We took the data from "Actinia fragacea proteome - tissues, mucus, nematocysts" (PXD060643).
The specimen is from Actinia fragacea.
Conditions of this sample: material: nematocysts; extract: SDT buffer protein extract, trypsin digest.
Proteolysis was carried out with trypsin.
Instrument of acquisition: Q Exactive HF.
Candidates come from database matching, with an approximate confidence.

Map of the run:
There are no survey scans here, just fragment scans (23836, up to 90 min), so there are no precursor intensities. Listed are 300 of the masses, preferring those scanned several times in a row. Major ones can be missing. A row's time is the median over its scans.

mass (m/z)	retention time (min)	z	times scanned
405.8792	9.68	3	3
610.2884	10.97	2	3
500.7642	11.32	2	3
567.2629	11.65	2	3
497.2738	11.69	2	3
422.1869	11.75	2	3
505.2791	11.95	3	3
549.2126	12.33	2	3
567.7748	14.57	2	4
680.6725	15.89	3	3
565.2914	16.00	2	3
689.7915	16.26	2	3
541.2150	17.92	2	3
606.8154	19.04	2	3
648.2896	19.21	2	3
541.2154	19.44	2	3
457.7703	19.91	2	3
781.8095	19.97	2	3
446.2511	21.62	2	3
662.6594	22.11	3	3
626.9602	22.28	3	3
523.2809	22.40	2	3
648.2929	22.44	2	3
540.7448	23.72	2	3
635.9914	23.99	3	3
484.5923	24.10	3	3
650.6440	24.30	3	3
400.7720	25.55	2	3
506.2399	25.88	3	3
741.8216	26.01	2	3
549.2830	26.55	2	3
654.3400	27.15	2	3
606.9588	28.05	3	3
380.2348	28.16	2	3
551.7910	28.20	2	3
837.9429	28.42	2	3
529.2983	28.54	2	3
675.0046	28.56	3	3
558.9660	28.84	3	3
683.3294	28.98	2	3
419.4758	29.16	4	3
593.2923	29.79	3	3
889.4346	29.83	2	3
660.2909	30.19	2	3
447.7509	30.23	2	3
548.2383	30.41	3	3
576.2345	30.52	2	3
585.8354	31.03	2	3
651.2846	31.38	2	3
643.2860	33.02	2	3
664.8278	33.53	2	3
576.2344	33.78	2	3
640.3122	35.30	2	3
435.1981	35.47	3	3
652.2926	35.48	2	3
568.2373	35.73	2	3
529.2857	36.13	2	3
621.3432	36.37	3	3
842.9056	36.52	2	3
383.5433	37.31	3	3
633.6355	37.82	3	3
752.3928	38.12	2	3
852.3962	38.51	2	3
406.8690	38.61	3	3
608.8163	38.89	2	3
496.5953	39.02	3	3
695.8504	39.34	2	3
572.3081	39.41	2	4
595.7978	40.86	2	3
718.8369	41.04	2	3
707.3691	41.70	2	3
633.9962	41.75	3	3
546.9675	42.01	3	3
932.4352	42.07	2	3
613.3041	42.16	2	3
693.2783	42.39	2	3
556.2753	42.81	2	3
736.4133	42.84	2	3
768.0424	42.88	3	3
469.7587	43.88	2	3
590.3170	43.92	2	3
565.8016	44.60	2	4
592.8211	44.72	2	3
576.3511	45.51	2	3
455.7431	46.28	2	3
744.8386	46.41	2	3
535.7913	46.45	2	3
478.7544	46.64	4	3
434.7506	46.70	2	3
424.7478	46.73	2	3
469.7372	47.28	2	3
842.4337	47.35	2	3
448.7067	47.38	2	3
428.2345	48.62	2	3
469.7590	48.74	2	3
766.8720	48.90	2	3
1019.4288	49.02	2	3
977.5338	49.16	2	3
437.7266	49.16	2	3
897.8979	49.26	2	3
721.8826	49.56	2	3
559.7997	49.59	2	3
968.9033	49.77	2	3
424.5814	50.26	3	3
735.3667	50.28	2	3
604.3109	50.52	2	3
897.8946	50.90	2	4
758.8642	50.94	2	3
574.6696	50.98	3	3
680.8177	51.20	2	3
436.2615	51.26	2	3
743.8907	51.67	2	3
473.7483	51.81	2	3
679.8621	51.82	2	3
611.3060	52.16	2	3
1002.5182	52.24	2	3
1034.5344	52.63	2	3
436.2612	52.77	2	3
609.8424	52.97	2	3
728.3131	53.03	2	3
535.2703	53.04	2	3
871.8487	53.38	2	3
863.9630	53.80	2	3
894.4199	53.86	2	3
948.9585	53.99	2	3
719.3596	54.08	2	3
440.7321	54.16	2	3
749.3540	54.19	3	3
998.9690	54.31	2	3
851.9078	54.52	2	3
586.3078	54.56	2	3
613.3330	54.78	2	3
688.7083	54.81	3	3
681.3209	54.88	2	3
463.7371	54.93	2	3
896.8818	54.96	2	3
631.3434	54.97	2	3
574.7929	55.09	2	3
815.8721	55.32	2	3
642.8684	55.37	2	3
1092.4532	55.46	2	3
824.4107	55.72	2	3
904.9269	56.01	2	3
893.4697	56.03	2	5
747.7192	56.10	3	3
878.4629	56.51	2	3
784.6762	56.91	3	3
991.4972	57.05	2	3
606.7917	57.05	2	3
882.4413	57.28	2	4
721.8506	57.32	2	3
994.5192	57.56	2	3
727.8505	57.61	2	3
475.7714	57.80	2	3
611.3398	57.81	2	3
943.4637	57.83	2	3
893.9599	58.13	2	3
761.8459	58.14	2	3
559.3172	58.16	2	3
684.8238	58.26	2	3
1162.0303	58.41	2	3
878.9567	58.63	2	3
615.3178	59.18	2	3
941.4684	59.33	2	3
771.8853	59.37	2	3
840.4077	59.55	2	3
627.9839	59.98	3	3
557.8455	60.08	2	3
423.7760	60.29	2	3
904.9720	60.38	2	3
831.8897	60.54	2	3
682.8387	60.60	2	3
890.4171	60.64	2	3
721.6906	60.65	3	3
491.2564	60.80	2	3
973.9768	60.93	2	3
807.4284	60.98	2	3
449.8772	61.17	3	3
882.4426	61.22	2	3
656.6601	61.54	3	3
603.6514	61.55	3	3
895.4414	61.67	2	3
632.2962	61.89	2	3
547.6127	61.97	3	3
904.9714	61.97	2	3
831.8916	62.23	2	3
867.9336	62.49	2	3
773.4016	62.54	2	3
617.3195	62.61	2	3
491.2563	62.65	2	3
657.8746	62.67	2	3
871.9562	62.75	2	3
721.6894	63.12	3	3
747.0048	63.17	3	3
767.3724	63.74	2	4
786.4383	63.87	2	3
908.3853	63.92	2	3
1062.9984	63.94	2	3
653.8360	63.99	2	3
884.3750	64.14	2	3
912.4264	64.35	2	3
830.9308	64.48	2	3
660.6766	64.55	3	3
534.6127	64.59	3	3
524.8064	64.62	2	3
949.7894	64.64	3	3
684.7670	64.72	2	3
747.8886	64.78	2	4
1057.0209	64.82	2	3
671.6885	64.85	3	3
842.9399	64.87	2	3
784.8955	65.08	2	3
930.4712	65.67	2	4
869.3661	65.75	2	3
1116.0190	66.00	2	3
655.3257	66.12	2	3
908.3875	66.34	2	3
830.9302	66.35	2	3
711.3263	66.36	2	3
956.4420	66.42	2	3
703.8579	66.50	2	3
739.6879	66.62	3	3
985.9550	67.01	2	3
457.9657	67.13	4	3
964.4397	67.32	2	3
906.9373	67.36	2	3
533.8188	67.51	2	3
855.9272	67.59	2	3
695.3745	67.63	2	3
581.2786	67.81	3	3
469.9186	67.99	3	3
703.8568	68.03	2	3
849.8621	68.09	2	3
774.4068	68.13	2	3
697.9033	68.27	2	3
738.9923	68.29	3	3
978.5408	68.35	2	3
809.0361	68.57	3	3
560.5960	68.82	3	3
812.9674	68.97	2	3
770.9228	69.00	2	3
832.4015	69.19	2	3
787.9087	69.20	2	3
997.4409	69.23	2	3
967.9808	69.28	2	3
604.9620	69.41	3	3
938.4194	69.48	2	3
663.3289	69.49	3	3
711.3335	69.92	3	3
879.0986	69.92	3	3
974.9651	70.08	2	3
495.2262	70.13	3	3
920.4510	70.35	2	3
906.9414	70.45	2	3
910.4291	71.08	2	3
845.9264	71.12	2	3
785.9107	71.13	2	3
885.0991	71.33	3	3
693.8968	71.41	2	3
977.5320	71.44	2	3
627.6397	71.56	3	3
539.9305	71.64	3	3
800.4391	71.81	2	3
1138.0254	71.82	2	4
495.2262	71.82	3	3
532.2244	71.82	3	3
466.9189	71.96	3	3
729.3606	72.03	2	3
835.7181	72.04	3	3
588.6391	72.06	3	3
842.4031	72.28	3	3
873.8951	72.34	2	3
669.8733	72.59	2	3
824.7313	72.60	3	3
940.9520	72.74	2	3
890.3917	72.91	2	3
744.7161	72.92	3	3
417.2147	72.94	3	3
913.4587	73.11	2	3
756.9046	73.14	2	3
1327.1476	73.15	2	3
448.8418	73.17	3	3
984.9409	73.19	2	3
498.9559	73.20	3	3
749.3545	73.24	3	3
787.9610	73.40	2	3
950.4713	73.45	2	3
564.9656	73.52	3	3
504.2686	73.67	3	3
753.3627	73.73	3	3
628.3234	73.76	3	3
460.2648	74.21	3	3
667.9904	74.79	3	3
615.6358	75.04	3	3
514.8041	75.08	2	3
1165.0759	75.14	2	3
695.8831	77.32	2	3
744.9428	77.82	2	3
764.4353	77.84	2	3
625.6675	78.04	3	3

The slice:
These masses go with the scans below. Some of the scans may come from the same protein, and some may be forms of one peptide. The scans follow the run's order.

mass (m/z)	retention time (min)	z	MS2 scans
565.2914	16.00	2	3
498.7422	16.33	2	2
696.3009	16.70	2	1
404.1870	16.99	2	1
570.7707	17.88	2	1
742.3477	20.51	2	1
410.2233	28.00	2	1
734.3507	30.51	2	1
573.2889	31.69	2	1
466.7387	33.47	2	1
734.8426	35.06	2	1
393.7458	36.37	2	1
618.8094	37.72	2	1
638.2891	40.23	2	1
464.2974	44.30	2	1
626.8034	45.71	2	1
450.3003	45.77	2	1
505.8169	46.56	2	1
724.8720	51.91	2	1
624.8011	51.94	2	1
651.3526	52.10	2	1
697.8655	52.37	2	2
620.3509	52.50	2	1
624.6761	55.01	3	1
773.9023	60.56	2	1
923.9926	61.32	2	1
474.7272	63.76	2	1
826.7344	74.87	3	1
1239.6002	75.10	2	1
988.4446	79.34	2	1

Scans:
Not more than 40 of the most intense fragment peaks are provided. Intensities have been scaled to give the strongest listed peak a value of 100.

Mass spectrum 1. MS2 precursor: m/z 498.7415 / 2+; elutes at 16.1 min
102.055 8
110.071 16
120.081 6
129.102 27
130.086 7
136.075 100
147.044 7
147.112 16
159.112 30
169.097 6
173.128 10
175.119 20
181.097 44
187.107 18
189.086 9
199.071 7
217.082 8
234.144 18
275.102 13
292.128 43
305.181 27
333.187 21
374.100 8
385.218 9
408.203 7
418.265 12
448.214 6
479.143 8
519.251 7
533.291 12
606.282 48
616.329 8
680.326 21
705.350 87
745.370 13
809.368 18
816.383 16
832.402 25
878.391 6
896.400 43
Likeliest peptide: YQVSADSAR
Assignment confidence: 99%
Other contenders: none found
From: E3 ubiquitin-protein ligase parkin (LOC116296685, A0A6P8I6F2, Actinia tenebrosa)
Peak annotations:
- 136.075: imm. Y
- 705.350: y7
- 606.282: y6
- 292.128: b2
- 159.112: internal VS-CO
- 333.187: y3
- 175.119: y1
- 187.107: internal VS
- 816.383: y8-NH3
- 275.102: b2-NH3
- 408.203: y8-H2O^2
- 519.251: y5
- 169.097: internal VS-H2O
- 448.214: y4

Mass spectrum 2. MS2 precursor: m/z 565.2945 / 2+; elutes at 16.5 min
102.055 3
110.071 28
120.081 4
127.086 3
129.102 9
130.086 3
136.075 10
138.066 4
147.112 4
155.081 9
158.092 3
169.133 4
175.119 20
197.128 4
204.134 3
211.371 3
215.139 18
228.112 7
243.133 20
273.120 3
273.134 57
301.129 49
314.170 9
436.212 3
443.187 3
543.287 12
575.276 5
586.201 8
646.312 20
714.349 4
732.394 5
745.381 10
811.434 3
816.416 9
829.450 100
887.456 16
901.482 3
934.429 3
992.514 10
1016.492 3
Likeliest peptide: LEAAVANQEGK
Assignment confidence: 99%
Other contenders: none found
From: Thioredoxin, mitochondrial-like (LOC116295391, A0A6P8HUS7, Actinia tenebrosa)
Peak annotations:
- 646.312: y6
- 243.133: b2
- 215.139: a2
- 887.456: y9
- 745.381: y7
- 129.102: y1-H2O
- 816.416: y8
- 314.170: b3
- 575.276: y5
- 147.112: y1
- 204.134: y2
- 1016.492: y10
- 102.055: imm. E
- 443.187: internal ANQE
- 130.086: y1-NH3

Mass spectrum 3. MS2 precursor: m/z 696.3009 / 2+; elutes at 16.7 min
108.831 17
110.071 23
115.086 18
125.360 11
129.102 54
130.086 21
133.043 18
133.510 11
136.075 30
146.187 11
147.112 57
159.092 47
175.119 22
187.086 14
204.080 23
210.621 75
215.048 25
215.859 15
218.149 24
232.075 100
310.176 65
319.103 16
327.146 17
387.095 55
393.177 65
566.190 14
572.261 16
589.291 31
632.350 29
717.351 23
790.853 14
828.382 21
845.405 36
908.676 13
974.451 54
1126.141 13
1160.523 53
Likeliest peptide: AC[Carbamidomethyl]WEQQNQEAK
Assignment confidence: 90%
Other contenders: none found
From: E3 ubiquitin-protein ligase parkin (LOC116296685, A0A6P8I6F2, Actinia tenebrosa)
Peak annotations:
- 232.075: b2
- 147.112: y1
- 974.451: y8
- 129.102: y1-H2O
- 1160.523: y9
- 159.092: imm. W
- 845.405: y7
- 589.291: y5
- 218.149: y2
- 717.351: y6
- 204.080: a2
- 130.086: y1-NH3
- 828.382: y7-NH3
- 133.043: imm. C(cam)
- 572.261: y5-NH3

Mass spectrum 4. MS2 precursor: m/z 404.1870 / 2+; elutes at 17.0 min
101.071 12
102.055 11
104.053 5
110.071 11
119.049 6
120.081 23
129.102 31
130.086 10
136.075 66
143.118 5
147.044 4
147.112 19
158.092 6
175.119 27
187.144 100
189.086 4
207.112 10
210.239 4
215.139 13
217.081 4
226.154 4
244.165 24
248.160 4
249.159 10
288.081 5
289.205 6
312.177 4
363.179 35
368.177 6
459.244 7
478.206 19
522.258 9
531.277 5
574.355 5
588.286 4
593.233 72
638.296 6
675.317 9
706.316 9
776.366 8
Likeliest peptide: TLDDGMR
Assignment confidence: 99%
Other contenders: none found
From: UTP--glucose-1-phosphate uridylyltransferase (LOC116294383, A0A6P8HQL2, Actinia tenebrosa)
Peak annotations:
- 187.144: a2
- 593.233: y5
- 363.179: y3
- 175.119: y1
- 478.206: y4
- 215.139: b2
- 706.316: y6
- 158.092: y1-NH3
- 288.081: internal DDG
- 104.053: imm. M
Probable second peptide in the scan: YGSETSEFHR [z=3] - y2 312.177, y3 459.244, y4 588.286, y5 675.317, y6 776.366

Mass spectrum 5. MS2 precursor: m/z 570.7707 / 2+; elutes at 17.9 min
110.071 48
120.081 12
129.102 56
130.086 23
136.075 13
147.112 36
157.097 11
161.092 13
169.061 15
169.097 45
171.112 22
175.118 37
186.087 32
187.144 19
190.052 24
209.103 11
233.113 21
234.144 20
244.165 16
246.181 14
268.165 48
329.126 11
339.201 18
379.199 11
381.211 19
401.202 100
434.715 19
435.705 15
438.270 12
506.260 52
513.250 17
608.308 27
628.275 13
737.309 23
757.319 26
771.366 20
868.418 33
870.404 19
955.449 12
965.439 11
Likeliest peptide: ANSPYTQTMK
Assignment confidence: 99%
Other contenders: none found
From: Di-N-acetylchitobiase (LOC116293825, A0A6P8HN95, Actinia tenebrosa)
Peak annotations:
- 129.102: y1-H2O
- 147.112: y1
- 868.418: y7
- 186.087: b2
- 608.308: y5
- 130.086: y1-NH3
- 771.366: y6
- 434.715: y7^2
- 169.061: b2-NH3
- 136.075: imm. Y
- 955.449: y8
- 379.199: y3
Probable second peptide in the scan: LGVIEDHSNR [z=2] - b2 171.112, y1 175.118, y4 513.250, y5 628.275, y6 757.319, y7 870.404

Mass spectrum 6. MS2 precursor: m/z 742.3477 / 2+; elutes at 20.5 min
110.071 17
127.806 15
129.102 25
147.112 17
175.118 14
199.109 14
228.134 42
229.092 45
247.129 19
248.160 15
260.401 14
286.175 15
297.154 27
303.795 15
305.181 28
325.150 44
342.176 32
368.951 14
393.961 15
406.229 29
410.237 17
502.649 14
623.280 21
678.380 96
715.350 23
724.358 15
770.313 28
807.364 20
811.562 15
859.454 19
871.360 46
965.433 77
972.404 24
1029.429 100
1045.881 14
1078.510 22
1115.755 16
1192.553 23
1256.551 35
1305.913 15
Likeliest peptide: LNGGLGTTM[Oxidation]GC[Carbamidomethyl]TGTK
Assignment confidence: 99%
Other contenders: none found
From: UTP--glucose-1-phosphate uridylyltransferase (LOC116294383, A0A6P8HQL2, Actinia tenebrosa)
Peak annotations:
- 1029.429: y10
- 965.433: y10-CH4SO
- 871.360: y8
- 229.092: internal NGG
- 325.150: b4-NH3
- 228.134: b2
- 1256.551: y13
- 342.176: b4
- 406.229: y4
- 770.313: y7
- 305.181: y3
- 129.102: y1-H2O
- 972.404: y9
- 1192.553: y13-CH4SO
- 1078.510: y11-CH4SO
- 623.280: y6
- 807.364: y8-CH4SO
- 147.112: y1
- 248.160: y2

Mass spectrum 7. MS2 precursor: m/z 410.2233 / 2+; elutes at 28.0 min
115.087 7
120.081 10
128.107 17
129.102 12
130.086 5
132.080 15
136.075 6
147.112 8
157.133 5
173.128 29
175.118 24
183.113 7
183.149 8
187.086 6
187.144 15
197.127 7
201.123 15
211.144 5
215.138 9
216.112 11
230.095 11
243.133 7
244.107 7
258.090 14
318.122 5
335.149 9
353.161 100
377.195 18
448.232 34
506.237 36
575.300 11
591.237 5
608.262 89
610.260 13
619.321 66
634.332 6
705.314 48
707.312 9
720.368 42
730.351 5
Likeliest peptide: VTLEMAR
Assignment confidence: 90%
Other contenders: none found
From: Serine-arginine protein 55-like isoform X1 (LOC116304818, A0A6P8ITC6, Actinia tenebrosa)
Peak annotations:
- 619.321: y5
- 720.368: y6
- 506.237: y4
- 173.128: a2
- 175.118: y1
- 377.195: y3
- 201.123: b2
- 183.113: b2-H2O

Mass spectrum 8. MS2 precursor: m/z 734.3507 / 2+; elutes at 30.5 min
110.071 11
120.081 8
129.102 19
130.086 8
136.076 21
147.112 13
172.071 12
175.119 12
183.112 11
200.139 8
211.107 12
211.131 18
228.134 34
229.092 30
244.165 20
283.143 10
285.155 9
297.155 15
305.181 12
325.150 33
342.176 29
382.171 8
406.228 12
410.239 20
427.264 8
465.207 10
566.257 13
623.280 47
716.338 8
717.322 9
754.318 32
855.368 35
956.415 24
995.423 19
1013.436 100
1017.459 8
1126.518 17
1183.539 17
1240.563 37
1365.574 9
Against scan 6, this peptide measures about 15.99 Da lighter. Recurring here: that scan's b2, b4, y1, y3, y4 and y6. Moved by the same mass: scan 6's y7 to 754.318, y8 to 855.368, y9 to 956.415, y10 to 1013.436, y13 to 1240.563.
Likeliest peptide: LNGGLGTTMGC[Carbamidomethyl]TGTK
Assignment confidence: 99%
Other contenders: none found
From: UTP--glucose-1-phosphate uridylyltransferase (LOC116294383, A0A6P8HQL2, Actinia tenebrosa)
Peak annotations:
- 1013.436: y10
- 623.280: y6
- 1240.563: y13
- 855.368: y8
- 228.134: b2
- 325.150: b4-NH3
- 754.318: y7
- 229.092: internal NGG
- 342.176: b4
- 956.415: y9
- 129.102: y1-H2O
- 995.423: y10-H2O
- 1126.518: y11
- 1183.539: y12
- 147.112: y1
- 566.257: y5
- 211.107: b2-NH3
- 172.071: internal NG
- 406.228: y4
- 305.181: y3
- 285.155: b3
- 200.139: a2
- 130.086: y1-NH3

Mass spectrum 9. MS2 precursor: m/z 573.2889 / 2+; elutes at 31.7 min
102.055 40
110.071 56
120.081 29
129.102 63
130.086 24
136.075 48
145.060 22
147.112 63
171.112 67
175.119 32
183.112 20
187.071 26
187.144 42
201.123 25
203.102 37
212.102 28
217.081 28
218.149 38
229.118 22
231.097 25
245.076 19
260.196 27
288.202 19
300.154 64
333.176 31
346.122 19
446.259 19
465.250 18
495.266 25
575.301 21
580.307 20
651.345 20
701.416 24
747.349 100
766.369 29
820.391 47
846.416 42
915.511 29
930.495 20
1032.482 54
Likeliest peptide: LGEVGDEIDAK
Assignment confidence: 99%
Other contenders: none found
From: Bcl-2 homologous antagonist/killer (LOC116290383, A0A6P8HDY9, Actinia tenebrosa)
Peak annotations:
- 747.349: y7
- 171.112: b2
- 300.154: b3
- 129.102: y1-H2O
- 147.112: y1
- 1032.482: y10
- 846.416: y8
- 102.055: imm. E
- 218.149: y2
- 333.176: y3
- 201.123: y2-NH3
- 130.086: y1-NH3
- 575.301: y5
- 446.259: y4

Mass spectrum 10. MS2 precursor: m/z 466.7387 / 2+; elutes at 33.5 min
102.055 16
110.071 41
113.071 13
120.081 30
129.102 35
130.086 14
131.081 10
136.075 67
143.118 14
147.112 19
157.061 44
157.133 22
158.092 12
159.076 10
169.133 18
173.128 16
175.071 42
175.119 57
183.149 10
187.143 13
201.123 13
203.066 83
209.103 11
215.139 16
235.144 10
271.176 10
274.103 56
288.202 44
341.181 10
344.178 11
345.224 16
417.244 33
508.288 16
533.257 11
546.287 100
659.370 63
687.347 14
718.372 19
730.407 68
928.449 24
Likeliest peptide: SDALEELR
Assignment confidence: 99%
Other contenders: none found
From: Bcl-2 homologous antagonist/killer (LOC116290383, A0A6P8HDY9, Actinia tenebrosa)
Peak annotations:
- 546.287: y4
- 203.066: b2
- 730.407: y6
- 659.370: y5
- 175.119: y1
- 274.103: b3
- 288.202: y2
- 175.071: a2
- 417.244: y3
- 102.055: imm. E
- 158.092: y1-NH3
- 271.176: y2-NH3

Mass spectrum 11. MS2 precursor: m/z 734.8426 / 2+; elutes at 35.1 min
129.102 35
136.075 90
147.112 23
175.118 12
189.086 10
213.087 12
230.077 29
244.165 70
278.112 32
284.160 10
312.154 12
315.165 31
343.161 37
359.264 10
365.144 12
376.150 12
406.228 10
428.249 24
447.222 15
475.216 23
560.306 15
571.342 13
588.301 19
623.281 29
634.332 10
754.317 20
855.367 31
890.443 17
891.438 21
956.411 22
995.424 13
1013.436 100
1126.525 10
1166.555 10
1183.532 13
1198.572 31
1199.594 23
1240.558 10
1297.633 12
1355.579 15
Against scan 8, this peptide measures about 0.98 Da heavier. The peaks in common include scan 8's y6, y7, y8, y9, y10, y11, y12 and y13. Shifted by that mass: scan 8's b4 to 343.161.
Likeliest peptide: LN[Deamidated]GGLGTTMGC[Carbamidomethyl]TGTK
Assignment confidence: 99%
Other contenders: none found
From: UTP--glucose-1-phosphate uridylyltransferase (LOC116294383, A0A6P8HQL2, Actinia tenebrosa)
Peak annotations:
- 1013.436: y10
- 343.161: b4
- 129.102: y1-H2O
- 855.367: y8
- 315.165: a4
- 623.281: y6
- 230.077: internal N[Deamidated]GG
- 147.112: y1
- 956.411: y9
- 754.317: y7
- 1355.579: y14
- 1183.532: y12
- 995.424: y10-H2O
- 1126.525: y11
- 406.228: y4
- 1240.558: y13

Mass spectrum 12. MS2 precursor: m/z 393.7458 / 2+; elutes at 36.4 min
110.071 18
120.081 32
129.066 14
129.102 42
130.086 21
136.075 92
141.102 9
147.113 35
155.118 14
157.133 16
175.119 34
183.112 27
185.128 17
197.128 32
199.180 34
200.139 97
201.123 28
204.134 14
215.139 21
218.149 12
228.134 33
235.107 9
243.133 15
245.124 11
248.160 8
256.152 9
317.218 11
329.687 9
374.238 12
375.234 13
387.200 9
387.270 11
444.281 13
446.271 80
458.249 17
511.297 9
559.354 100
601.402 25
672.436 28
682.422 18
Likeliest peptide: NLIALSR
Assignment confidence: 90%
Other contenders: none found
From: COMM domain-containing protein 7-like (LOC116295787, A0A6P8I3T3, Actinia tenebrosa)
Peak annotations:
- 559.354: y5
- 200.139: a2
- 446.271: y4
- 175.119: y1
- 228.134: b2
- 672.436: y6
- 375.234: y3
- 245.124: y2-NH3

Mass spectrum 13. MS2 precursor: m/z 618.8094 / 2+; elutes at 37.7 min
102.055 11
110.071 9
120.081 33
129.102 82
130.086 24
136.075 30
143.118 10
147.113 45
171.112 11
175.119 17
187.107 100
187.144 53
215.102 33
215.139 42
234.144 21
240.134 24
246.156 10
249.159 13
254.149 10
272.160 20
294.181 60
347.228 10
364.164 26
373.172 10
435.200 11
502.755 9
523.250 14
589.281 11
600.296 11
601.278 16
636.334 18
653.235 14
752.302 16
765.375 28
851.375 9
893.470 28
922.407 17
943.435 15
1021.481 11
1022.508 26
Likeliest peptide: DVEKELNDFK
Assignment confidence: 99%
Other contenders: none found
From: UTP--glucose-1-phosphate uridylyltransferase (LOC116294383, A0A6P8HQL2, Actinia tenebrosa)
Peak annotations:
- 187.107: a2
- 129.102: y1-H2O
- 294.181: y2
- 147.113: y1
- 120.081: imm. F
- 215.102: b2
- 765.375: y6
- 893.470: y7
- 1022.508: y8
- 130.086: y1-NH3
- 636.334: y5
- 601.278: b5
- 943.435: b8
- 523.250: y4
- 102.055: imm. E
- 502.755: y8-H2O^2

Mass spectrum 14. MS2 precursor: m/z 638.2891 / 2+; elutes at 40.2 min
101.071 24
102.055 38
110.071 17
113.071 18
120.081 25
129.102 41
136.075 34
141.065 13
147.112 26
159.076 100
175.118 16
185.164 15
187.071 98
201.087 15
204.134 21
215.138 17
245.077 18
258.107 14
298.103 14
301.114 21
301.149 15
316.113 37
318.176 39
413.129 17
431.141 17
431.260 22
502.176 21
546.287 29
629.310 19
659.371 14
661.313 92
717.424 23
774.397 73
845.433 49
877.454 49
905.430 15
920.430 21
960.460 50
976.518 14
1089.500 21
Likeliest peptide: DAEDAIDDLNGK
Assignment confidence: 99%
Other contenders: none found
From: Serine-arginine protein 55-like isoform X1 (LOC116304818, A0A6P8ITC6, Actinia tenebrosa)
Peak annotations:
- 159.076: a2
- 187.071: b2
- 661.313: y6
- 774.397: y7
- 960.460: y9
- 845.433: y8
- 129.102: y1-H2O
- 318.176: y3
- 102.055: imm. E
- 316.113: b3
- 546.287: y5
- 147.112: y1
- 431.260: y4
- 1089.500: y10
- 204.134: y2
- 502.176: b5
- 245.077: internal ED
- 431.141: b4
- 413.129: b4-H2O
- 201.087: internal AE
- 301.149: y3-NH3
- 298.103: b3-H2O

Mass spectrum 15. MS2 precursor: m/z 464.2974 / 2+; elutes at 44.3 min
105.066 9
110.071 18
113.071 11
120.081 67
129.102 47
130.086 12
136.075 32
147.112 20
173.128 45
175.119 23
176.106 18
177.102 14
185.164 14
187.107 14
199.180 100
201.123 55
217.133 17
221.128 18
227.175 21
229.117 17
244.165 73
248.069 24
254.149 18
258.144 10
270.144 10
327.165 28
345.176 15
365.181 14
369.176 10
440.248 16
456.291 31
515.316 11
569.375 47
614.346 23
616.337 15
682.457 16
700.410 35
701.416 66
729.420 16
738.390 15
Likeliest peptide: IISGILSPK
Assignment confidence: 45%
Other contenders: none found
From: Octopamine receptor beta-2R-like (LOC116286229, A0A6P8GWB8, Actinia tenebrosa), if the peptide is right
Peak annotations:
- 199.180: a2
- 244.165: y2
- 701.416: y7
- 129.102: y1-H2O
- 227.175: b2
- 147.112: y1
- 130.086: y1-NH3
- 258.144: internal ISG

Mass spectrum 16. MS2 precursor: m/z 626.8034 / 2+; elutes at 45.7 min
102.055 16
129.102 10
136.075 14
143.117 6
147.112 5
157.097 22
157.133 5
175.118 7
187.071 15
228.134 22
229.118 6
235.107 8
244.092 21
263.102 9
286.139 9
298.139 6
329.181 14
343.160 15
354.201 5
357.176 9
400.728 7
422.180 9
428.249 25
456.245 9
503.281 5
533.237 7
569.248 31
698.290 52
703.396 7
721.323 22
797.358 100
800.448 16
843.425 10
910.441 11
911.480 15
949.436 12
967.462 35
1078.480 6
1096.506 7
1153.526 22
Likeliest peptide: VGEGIVEFSC[Carbamidomethyl]R
Assignment confidence: 99%
Other contenders: none found
From: Serine-arginine protein 55-like isoform X1 (LOC116304818, A0A6P8ITC6, Actinia tenebrosa)
Peak annotations:
- 797.358: y6
- 698.290: y5
- 967.462: y8
- 569.248: y4
- 428.249: a5
- 1153.526: y10
- 157.097: b2
- 244.092: internal GEG
- 102.055: imm. E
- 187.071: internal GE
- 343.160: b4
- 910.441: y7
- 129.102: a2
- 357.176: internal GEGI
- 422.180: y3
- 286.139: b3
- 456.245: b5
- 235.107: internal FS
- 175.118: y1
- 1096.506: y9
- 1078.480: b10
- 229.118: internal VE
Probable second peptide in the scan: GRYGSAEIDEPSIGDIAK [z=3] - y1 147.112, y5 503.281, y7 703.396, b7 721.323, y8 800.448, b9 949.436

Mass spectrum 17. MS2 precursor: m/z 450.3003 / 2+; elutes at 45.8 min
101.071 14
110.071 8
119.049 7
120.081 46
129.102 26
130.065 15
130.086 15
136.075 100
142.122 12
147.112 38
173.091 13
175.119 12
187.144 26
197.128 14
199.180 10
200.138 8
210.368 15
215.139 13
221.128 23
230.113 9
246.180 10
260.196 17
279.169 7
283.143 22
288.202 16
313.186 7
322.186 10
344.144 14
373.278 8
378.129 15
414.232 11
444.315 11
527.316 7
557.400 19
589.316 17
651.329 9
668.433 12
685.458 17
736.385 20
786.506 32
Likeliest peptide: ITQLAILK
Assignment confidence: 99%
Other contenders: none found
From: Coiled-coil domain-containing protein 186-like (LOC116295090, A0A6P8HTB5, Actinia tenebrosa)
Peak annotations:
- 147.112: y1
- 786.506: y7
- 129.102: y1-H2O
- 187.144: a2
- 557.400: y5
- 685.458: y6
- 260.196: y2
- 130.086: y1-NH3
- 197.128: b2-H2O
- 101.071: imm. Q
- 215.139: b2
- 668.433: y6-NH3
- 414.232: internal TQLA
- 444.315: y4
- 373.278: y3
- 313.186: internal QLA
- 527.316: b5

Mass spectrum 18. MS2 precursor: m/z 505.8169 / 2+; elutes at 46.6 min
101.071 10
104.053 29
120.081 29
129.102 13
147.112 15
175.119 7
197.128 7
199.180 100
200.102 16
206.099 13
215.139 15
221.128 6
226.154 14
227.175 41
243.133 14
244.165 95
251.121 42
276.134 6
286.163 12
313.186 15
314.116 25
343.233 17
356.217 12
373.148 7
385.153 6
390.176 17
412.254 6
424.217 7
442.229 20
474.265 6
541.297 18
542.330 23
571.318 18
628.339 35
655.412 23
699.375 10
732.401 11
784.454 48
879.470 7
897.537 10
Likeliest peptide: LLEIAQVPK
Assignment confidence: 99%
Other contenders: none found
From: UTP--glucose-1-phosphate uridylyltransferase (LOC116294383, A0A6P8HQL2, Actinia tenebrosa)
Peak annotations:
- 199.180: a2
- 244.165: y2
- 784.454: y7
- 227.175: b2
- 542.330: y5
- 655.412: y6
- 442.229: internal EIAQ
- 343.233: y3
- 200.102: internal AQ
- 215.139: internal LE-CO
- 313.186: internal IAQ
- 147.112: y1
- 243.133: internal LE
- 226.154: y2-H2O
- 129.102: y1-H2O
- 356.217: b3
- 897.537: y8
- 101.071: imm. Q
- 197.128: internal VP
- 412.254: internal IAQV

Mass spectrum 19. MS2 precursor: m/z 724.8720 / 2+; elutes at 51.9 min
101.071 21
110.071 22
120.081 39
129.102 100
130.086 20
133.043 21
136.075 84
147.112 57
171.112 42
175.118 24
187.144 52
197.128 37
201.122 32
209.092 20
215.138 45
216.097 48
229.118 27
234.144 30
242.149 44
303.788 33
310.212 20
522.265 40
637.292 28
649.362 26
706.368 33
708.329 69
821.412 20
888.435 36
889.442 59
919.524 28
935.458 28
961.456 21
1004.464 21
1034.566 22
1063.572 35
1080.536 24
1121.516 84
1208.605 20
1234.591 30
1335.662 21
Likeliest peptide: LTLGENIADNGGFK
Assignment confidence: 99%
Other contenders: none found
From: Endothelin-converting enzyme 1-like (LOC116296076, A0A6P8I553, Actinia tenebrosa)
Peak annotations:
- 129.102: y1-H2O
- 1121.516: y11
- 708.329: y7
- 147.112: y1
- 187.144: a2
- 215.138: b2
- 171.112: internal LG
- 522.265: y5
- 120.081: imm. F
- 197.128: b2-H2O
- 1234.591: y12
- 935.458: y9
- 637.292: y6
- 1080.536: b11-H2O
- 821.412: y8
- 310.212: b3-H2O
- 130.086: y1-NH3

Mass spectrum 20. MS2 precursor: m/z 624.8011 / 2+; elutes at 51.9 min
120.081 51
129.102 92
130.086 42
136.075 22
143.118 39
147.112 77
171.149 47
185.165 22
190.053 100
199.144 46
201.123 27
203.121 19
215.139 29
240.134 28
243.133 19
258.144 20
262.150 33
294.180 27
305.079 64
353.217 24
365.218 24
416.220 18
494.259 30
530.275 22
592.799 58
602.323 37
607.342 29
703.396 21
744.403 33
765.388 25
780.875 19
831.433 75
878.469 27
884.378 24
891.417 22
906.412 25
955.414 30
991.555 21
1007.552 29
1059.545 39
Likeliest peptide: [Acetyl]-M[Oxidation]DLSHIEAFK
Assignment confidence: 99%
Other contenders: none found
From: UTP--glucose-1-phosphate uridylyltransferase (LOC116294383, A0A6P8HQL2, Actinia tenebrosa)
Peak annotations:
- 190.053: b1
- 129.102: y1-H2O
- 147.112: y1
- 831.433: y7
- 305.079: b2
- 592.799: prec-CH4SO^2
- 120.081: imm. F
- 130.086: y1-NH3
- 1059.545: y9
- 744.403: y6
- 494.259: y4
- 955.414: b8
- 215.139: internal IE-CO
- 607.342: y5
- 294.180: y2
- 201.123: internal LS
- 884.378: b7
- 365.218: y3
- 530.275: y9^2
- 891.417: b8-CH4SO
- 243.133: internal IE
- 416.220: y7^2

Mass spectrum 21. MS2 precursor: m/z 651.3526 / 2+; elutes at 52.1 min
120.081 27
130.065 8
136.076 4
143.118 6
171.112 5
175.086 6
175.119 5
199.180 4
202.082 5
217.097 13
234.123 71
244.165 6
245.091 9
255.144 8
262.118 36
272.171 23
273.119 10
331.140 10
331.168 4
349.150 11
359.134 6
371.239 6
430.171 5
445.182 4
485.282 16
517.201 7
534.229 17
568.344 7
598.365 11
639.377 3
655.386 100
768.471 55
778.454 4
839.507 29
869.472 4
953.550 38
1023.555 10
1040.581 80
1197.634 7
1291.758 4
Likeliest peptide: NFSNAIGINVPR
Assignment confidence: 99%
Other contenders: none found
From: UTP--glucose-1-phosphate uridylyltransferase (LOC116294383, A0A6P8HQL2, Actinia tenebrosa)
Peak annotations:
- 655.386: y6
- 1040.581: y10
- 234.123: a2
- 768.471: y7
- 953.550: y9
- 262.118: b2
- 839.507: y8
- 120.081: imm. F
- 272.171: y2
- 534.229: b5
- 485.282: y4
- 598.365: y5
- 349.150: b3
- 273.119: internal SNA
- 331.140: b3-H2O
- 1023.555: y10-NH3
- 245.091: b2-NH3
- 255.144: y2-NH3
- 517.201: b5-NH3
- 371.239: y3
- 143.118: internal IG-CO
- 175.119: y1
- 202.082: internal SN
- 171.112: internal IG
- 445.182: b4-H2O

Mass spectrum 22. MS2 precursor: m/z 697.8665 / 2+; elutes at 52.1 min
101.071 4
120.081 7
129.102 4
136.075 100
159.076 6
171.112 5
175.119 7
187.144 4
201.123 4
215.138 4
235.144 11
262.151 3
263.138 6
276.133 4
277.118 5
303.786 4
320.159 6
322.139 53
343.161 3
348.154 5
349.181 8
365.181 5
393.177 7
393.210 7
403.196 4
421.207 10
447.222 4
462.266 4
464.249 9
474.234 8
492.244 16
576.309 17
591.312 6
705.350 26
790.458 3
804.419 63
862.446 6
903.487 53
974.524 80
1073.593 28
Likeliest peptide: TGYVAVVENLSSR
Assignment confidence: 99%
Other contenders: none found
From: Serine-arginine protein 55-like isoform X1 (LOC116304818, A0A6P8ITC6, Actinia tenebrosa)
Peak annotations:
- 136.075: imm. Y
- 974.524: y9
- 804.419: y7
- 903.487: y8
- 322.139: b3
- 1073.593: y10
- 705.350: y6
- 576.309: y5
- 492.244: b5
- 235.144: internal YV-CO
- 421.207: b4
- 464.249: a5
- 474.234: b5-H2O
- 349.181: y3
- 175.119: y1
- 393.210: a4
- 159.076: b2
- 263.138: internal YV
- 320.159: internal GYV
- 591.312: b6
- 171.112: internal VA
- 462.266: y4
- 201.123: internal LS
- 403.196: b4-H2O
- 262.151: y2
- 343.161: internal VEN

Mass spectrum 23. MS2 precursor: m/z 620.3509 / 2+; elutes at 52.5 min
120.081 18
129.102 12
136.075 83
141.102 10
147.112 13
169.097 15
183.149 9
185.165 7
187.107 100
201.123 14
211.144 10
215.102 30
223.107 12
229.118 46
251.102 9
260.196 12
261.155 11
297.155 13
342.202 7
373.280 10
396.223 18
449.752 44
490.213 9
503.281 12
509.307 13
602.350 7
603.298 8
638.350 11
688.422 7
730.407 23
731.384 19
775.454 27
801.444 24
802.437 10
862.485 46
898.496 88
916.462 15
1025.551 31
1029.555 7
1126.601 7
Likeliest peptide: IDIPAGAVLENK
Assignment confidence: 99%
Other contenders: none found
From: UTP--glucose-1-phosphate uridylyltransferase (LOC116294383, A0A6P8HQL2, Actinia tenebrosa)
Peak annotations:
- 898.496: y9
- 229.118: b2
- 449.752: y9^2
- 801.444: y8
- 730.407: y7
- 396.223: internal PAGAV
- 201.123: a2
- 147.112: y1
- 509.307: internal PAGAVL
- 297.155: internal PAGA
- 503.281: y4
- 129.102: y1-H2O
- 261.155: y2
- 638.350: b7
- 602.350: y5
- 342.202: b3
- 1126.601: y11
Probable second peptide in the scan: DVYSSSDIILK [z=2] - b2 215.102, y2 260.196, y3 373.280, y6 688.422, y7 775.454, y8 862.485, y9 1025.551

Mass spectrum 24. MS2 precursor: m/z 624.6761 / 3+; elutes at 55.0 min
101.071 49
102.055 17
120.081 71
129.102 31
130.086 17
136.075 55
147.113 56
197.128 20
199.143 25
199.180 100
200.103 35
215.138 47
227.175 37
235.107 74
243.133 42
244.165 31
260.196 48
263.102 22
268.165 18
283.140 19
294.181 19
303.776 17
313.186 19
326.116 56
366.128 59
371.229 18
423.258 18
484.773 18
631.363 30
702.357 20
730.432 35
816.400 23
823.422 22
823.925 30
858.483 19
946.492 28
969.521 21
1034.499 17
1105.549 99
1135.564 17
Relative to scan 18, this peptide measures about 861.39 Da heavier. Shared peaks include scan 18's b2 and y1. Shifted by that mass: scan 18's y2 to 1105.549 (y9 here).
Likeliest peptide: LLEIAQVPKENVDEFK
Assignment confidence: 90%
Other contenders: none found
From: UTP--glucose-1-phosphate uridylyltransferase (LOC116294383, A0A6P8HQL2, Actinia tenebrosa)
Peak annotations:
- 199.180: a2
- 1105.549: y9
- 120.081: imm. F
- 147.113: y1
- 101.071: imm. Q
- 227.175: b2
- 129.102: y1-H2O
- 823.925: y14^2+i
- 823.422: y14^2
- 702.357: y12^2
- 313.186: internal IAQ
- 294.181: y2
- 102.055: imm. E
- 130.086: y1-NH3

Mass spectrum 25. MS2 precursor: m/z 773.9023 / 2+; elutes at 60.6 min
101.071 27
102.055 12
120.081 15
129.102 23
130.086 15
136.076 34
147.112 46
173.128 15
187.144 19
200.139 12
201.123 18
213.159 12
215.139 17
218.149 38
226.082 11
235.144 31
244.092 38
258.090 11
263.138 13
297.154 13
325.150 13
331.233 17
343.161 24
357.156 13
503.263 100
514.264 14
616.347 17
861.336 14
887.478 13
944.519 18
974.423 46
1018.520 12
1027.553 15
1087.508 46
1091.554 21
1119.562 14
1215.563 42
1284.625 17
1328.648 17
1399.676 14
Likeliest peptide: ENVLM[Oxidation]TNILPC[Carbamidomethyl]VK
Assignment confidence: 99%
Other contenders: none found
From: Serine/threonine-protein phosphatase 2A 65 kDa regulatory subunit A alpha isoform-like (LOC116298252, A0A6P8IC47, Actinia tenebrosa)
Peak annotations:
- 503.263: y4
- 147.112: y1
- 244.092: b2
- 343.161: b3
- 129.102: y1-H2O
- 1091.554: y9
- 944.519: y8
- 616.347: y5
- 1027.553: y9-CH4SO
- 130.086: y1-NH3
- 325.150: b3-H2O
- 357.156: internal PC[Carbamidomethyl]V
- 102.055: a1
- 226.082: b2-H2O

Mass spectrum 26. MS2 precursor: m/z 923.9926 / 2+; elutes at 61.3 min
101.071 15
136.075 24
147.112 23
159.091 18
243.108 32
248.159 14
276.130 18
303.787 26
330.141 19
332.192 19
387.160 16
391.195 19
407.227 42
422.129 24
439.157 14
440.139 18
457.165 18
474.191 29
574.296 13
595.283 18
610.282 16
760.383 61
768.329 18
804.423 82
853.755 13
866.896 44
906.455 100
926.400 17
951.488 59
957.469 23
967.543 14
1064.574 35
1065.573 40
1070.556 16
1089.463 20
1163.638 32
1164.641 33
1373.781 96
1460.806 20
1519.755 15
Likeliest peptide: GSNQSPIVIFPQATPYK
Assignment confidence: 99%
Other contenders: none found
From: Carbonic anhydrase 2-like (LOC116306267, A0A6P8IYA8, Actinia tenebrosa)
Peak annotations:
- 1373.781: y12
- 804.423: y7
- 951.488: y8
- 407.227: y3
- 1065.573: y9+i
- 1064.574: y9
- 1164.641: y10+i
- 1163.638: y10
- 243.108: internal NQ
- 474.191: b5
- 136.075: imm. Y
- 147.112: y1
- 1460.806: y13
- 330.141: internal SNQ
- 457.165: b5-NH3
- 387.160: b4
- 101.071: imm. Q

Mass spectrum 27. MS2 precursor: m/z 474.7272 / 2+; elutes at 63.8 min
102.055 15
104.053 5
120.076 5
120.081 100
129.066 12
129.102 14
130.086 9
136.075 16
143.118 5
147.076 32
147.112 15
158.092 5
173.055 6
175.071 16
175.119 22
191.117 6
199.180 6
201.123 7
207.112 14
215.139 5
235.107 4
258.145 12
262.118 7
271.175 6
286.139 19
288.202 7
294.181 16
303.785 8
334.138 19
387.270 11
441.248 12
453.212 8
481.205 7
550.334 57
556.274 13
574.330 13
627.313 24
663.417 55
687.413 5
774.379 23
Likeliest peptide: SSFADFFK
Assignment confidence: 99%
Other contenders: none found
From: Serine/threonine-protein kinase TBK1-like (LOC116301657, A0A6P8IIH9, Actinia tenebrosa)
Peak annotations:
- 120.081: imm. F
- 147.076: a2
- 627.313: y5
- 774.379: y6
- 334.138: internal FAD
- 175.071: b2
- 294.181: y2
- 147.112: y1
- 129.102: y1-H2O
- 207.112: internal SF-CO
- 556.274: y4
- 441.248: y3
- 130.086: y1-NH3
- 481.205: internal FADF
- 235.107: internal SF

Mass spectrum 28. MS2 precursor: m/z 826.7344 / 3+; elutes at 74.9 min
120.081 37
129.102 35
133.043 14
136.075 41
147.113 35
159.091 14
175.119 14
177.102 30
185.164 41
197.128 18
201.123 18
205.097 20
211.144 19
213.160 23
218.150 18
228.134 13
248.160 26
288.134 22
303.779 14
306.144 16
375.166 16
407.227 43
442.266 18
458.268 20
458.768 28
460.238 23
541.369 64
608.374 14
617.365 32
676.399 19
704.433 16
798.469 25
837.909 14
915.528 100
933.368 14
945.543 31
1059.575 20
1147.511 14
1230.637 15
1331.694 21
Likeliest peptide: GFTASEGWDPVTGNGSPNYPLLAK
Assignment confidence: 90%
Other contenders: none found
From: Tripeptidyl-peptidase 1 (LOC116287345, A0A6P8HB33, Actinia tenebrosa)
Peak annotations:
- 915.528: y8
- 541.369: y5
- 136.075: imm. Y
- 120.081: imm. F
- 147.113: y1
- 129.102: y1-H2O
- 177.102: a2
- 288.134: b3-H2O
- 1331.694: y13
- 205.097: b2
- 458.268: y8^2
- 1059.575: y10
- 211.144: internal PL
- 197.128: internal PV
- 218.150: y2
- 201.123: y2-NH3
- 375.166: internal PNY
- 704.433: y6
- 306.144: b3
- 1230.637: y12
- 933.368: b9-H2O
- 1147.511: b11
- 159.091: imm. W

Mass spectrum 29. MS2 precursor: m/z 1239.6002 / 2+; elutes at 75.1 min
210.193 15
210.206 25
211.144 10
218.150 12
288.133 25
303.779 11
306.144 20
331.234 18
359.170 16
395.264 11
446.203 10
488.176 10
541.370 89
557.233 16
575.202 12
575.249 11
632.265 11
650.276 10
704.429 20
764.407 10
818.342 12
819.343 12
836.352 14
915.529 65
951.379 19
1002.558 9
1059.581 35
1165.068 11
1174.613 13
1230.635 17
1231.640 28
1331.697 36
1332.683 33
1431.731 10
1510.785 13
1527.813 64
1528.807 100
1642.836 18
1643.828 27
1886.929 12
The same neutral mass as scan 28, at another charge and at about the same time. Recurring here: scan 28's b3, y2, y5, y6, y8, y10, y12 and y13.
Likeliest peptide: GFTASEGWDPVTGNGSPNYPLLAK
Assignment confidence: 99%
Other contenders: none found
From: Tripeptidyl-peptidase 1 (LOC116287345, A0A6P8HB33, Actinia tenebrosa)
Peak annotations:
- 1528.807: y15+i
- 541.370: y5
- 915.529: y8
- 1527.813: y15
- 1331.697: y13
- 1059.581: y10
- 1643.828: y16+i
- 288.133: b3-H2O
- 306.144: b3
- 704.429: y6
- 951.379: b9
- 331.234: y3
- 1642.836: y16
- 1230.635: y12
- 359.170: b4-H2O
- 836.352: b8
- 1510.785: y15-NH3
- 218.150: y2
- 819.343: b8-H2O+i
- 818.342: b8-H2O
- 395.264: internal PLLA
- 632.265: b7-H2O
- 575.249: b6-H2O
- 446.203: b5-H2O
- 488.176: internal EGWD
- 650.276: b7
- 764.407: y15^2
- 211.144: internal PL
- 1002.558: y9

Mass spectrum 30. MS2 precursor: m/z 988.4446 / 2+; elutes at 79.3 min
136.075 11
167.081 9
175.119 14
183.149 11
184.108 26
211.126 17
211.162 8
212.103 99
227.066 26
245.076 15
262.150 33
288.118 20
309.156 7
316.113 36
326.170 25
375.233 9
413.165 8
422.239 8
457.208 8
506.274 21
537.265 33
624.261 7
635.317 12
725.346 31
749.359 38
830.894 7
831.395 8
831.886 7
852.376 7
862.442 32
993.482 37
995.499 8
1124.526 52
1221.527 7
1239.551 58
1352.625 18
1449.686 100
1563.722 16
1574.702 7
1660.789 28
Likeliest peptide: [Acetyl]-SDAPNPLDMMINEMISR
Assignment confidence: 90%
Other contenders: none found
From: Uncharacterized protein LOC116292570 (LOC116292570, A0A6P8HH93, Actinia tenebrosa)
Peak annotations:
- 1449.686: y12
- 212.103: internal PN
- 1239.551: y10
- 1124.526: y9
- 749.359: y6
- 993.482: y8
- 316.113: b3
- 537.265: internal PNPLD
- 262.150: y2
- 862.442: y7
- 725.346: y12^2
- 1660.789: y14
- 227.066: b2-H2O
- 184.108: internal PN-CO
- 326.170: internal PLD
- 506.274: y4
- 288.118: a3
- 1352.625: y11
- 1563.722: y13
- 245.076: b2
- 175.119: y1
- 635.317: y5
- 375.233: y3
- 413.165: b4
- 831.395: y14^2+i
- 422.239: internal PNPL
- 457.208: internal PLDM
- 309.156: internal PNP
- 852.376: b8
- 830.894: y14^2
- 624.261: b6

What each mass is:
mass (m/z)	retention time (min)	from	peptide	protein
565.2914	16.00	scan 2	LEAAVANQEGK	Thioredoxin, mitochondrial-like (A0A6P8HUS7)
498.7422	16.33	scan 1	YQVSADSAR	E3 ubiquitin-protein ligase parkin (A0A6P8I6F2)
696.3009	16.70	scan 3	AC[Carbamidomethyl]WEQQNQEAK	E3 ubiquitin-protein ligase parkin (A0A6P8I6F2)
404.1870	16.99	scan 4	TLDDGMR	UTP--glucose-1-phosphate uridylyltransferase (A0A6P8HQL2)
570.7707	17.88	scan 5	ANSPYTQTMK	Di-N-acetylchitobiase (A0A6P8HN95)
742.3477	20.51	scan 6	LNGGLGTTM[Oxidation]GC[Carbamidomethyl]TGTK	UTP--glucose-1-phosphate uridylyltransferase (A0A6P8HQL2)
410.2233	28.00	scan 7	VTLEMAR	Serine-arginine protein 55-like isoform X1 (A0A6P8ITC6)
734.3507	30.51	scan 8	LNGGLGTTMGC[Carbamidomethyl]TGTK	UTP--glucose-1-phosphate uridylyltransferase (A0A6P8HQL2)
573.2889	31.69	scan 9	LGEVGDEIDAK	Bcl-2 homologous antagonist/killer (A0A6P8HDY9)
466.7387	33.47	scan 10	SDALEELR	Bcl-2 homologous antagonist/killer (A0A6P8HDY9)
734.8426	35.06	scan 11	LN[Deamidated]GGLGTTMGC[Carbamidomethyl]TGTK	UTP--glucose-1-phosphate uridylyltransferase (A0A6P8HQL2)
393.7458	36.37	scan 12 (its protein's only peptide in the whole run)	NLIALSR	COMM domain-containing protein 7-like (A0A6P8I3T3) (rests on one peptide)
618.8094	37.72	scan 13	DVEKELNDFK	UTP--glucose-1-phosphate uridylyltransferase (A0A6P8HQL2)
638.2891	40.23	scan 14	DAEDAIDDLNGK	Serine-arginine protein 55-like isoform X1 (A0A6P8ITC6)
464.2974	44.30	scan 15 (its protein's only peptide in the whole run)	IISGILSPK (only a guess)	Octopamine receptor beta-2R-like (A0A6P8GWB8), if the peptide is right (rests on one peptide)
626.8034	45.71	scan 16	VGEGIVEFSC[Carbamidomethyl]R	Serine-arginine protein 55-like isoform X1 (A0A6P8ITC6)
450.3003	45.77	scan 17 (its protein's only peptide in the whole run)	ITQLAILK	Coiled-coil domain-containing protein 186-like (A0A6P8HTB5) (rests on one peptide)
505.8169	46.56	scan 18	LLEIAQVPK	UTP--glucose-1-phosphate uridylyltransferase (A0A6P8HQL2)
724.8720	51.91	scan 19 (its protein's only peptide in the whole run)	LTLGENIADNGGFK	Endothelin-converting enzyme 1-like (A0A6P8I553) (rests on one peptide)
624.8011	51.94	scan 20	[Acetyl]-M[Oxidation]DLSHIEAFK	UTP--glucose-1-phosphate uridylyltransferase (A0A6P8HQL2)
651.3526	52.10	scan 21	NFSNAIGINVPR	UTP--glucose-1-phosphate uridylyltransferase (A0A6P8HQL2)
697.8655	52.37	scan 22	TGYVAVVENLSSR	Serine-arginine protein 55-like isoform X1 (A0A6P8ITC6)
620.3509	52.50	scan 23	IDIPAGAVLENK	UTP--glucose-1-phosphate uridylyltransferase (A0A6P8HQL2)
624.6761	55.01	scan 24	LLEIAQVPKENVDEFK	UTP--glucose-1-phosphate uridylyltransferase (A0A6P8HQL2)
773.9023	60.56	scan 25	ENVLM[Oxidation]TNILPC[Carbamidomethyl]VK	Serine/threonine-protein phosphatase 2A 65 kDa regulatory subunit A alpha isoform-like (A0A6P8IC47)
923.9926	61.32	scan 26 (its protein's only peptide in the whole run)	GSNQSPIVIFPQATPYK	Carbonic anhydrase 2-like (A0A6P8IYA8) (rests on one peptide)
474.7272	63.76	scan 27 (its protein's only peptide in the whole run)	SSFADFFK	Serine/threonine-protein kinase TBK1-like (A0A6P8IIH9) (rests on one peptide)
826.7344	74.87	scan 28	GFTASEGWDPVTGNGSPNYPLLAK	Tripeptidyl-peptidase 1 (A0A6P8HB33)
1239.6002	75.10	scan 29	GFTASEGWDPVTGNGSPNYPLLAK	Tripeptidyl-peptidase 1 (A0A6P8HB33)
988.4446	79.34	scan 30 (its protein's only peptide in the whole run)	[Acetyl]-SDAPNPLDMMINEMISR	Uncharacterized protein LOC116292570 (A0A6P8HH93) (rests on one peptide)

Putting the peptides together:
- Scans 1 and 3: 2 peptides of E3 ubiquitin-protein ligase parkin (LOC116296685, A0A6P8I6F2, Actinia tenebrosa). These scans cover residues 369-377 and 379-389 of its 450 residues.
- Scans 4, 6, 8, 11, 13, 18, 20, 21, 23 and 24: 8 peptides of UTP--glucose-1-phosphate uridylyltransferase (LOC116294383, A0A6P8HQL2, Actinia tenebrosa). These scans cover residues 1-10, 39-48, 101-115, 288-303, 342-348, 362-373 and 470-481 of its 492 residues.
- Scans 7, 14, 16 and 22: 4 peptides of Serine-arginine protein 55-like isoform X1 (LOC116304818, A0A6P8ITC6, Actinia tenebrosa). These scans cover residues 47-58, 65-71, 121-133 and 159-169 of its 281 residues.
- Scans 9 and 10: 2 peptides of Bcl-2 homologous antagonist/killer (LOC116290383, A0A6P8HDY9, Actinia tenebrosa). These scans cover residues 58-65 and 82-92 of its 218 residues.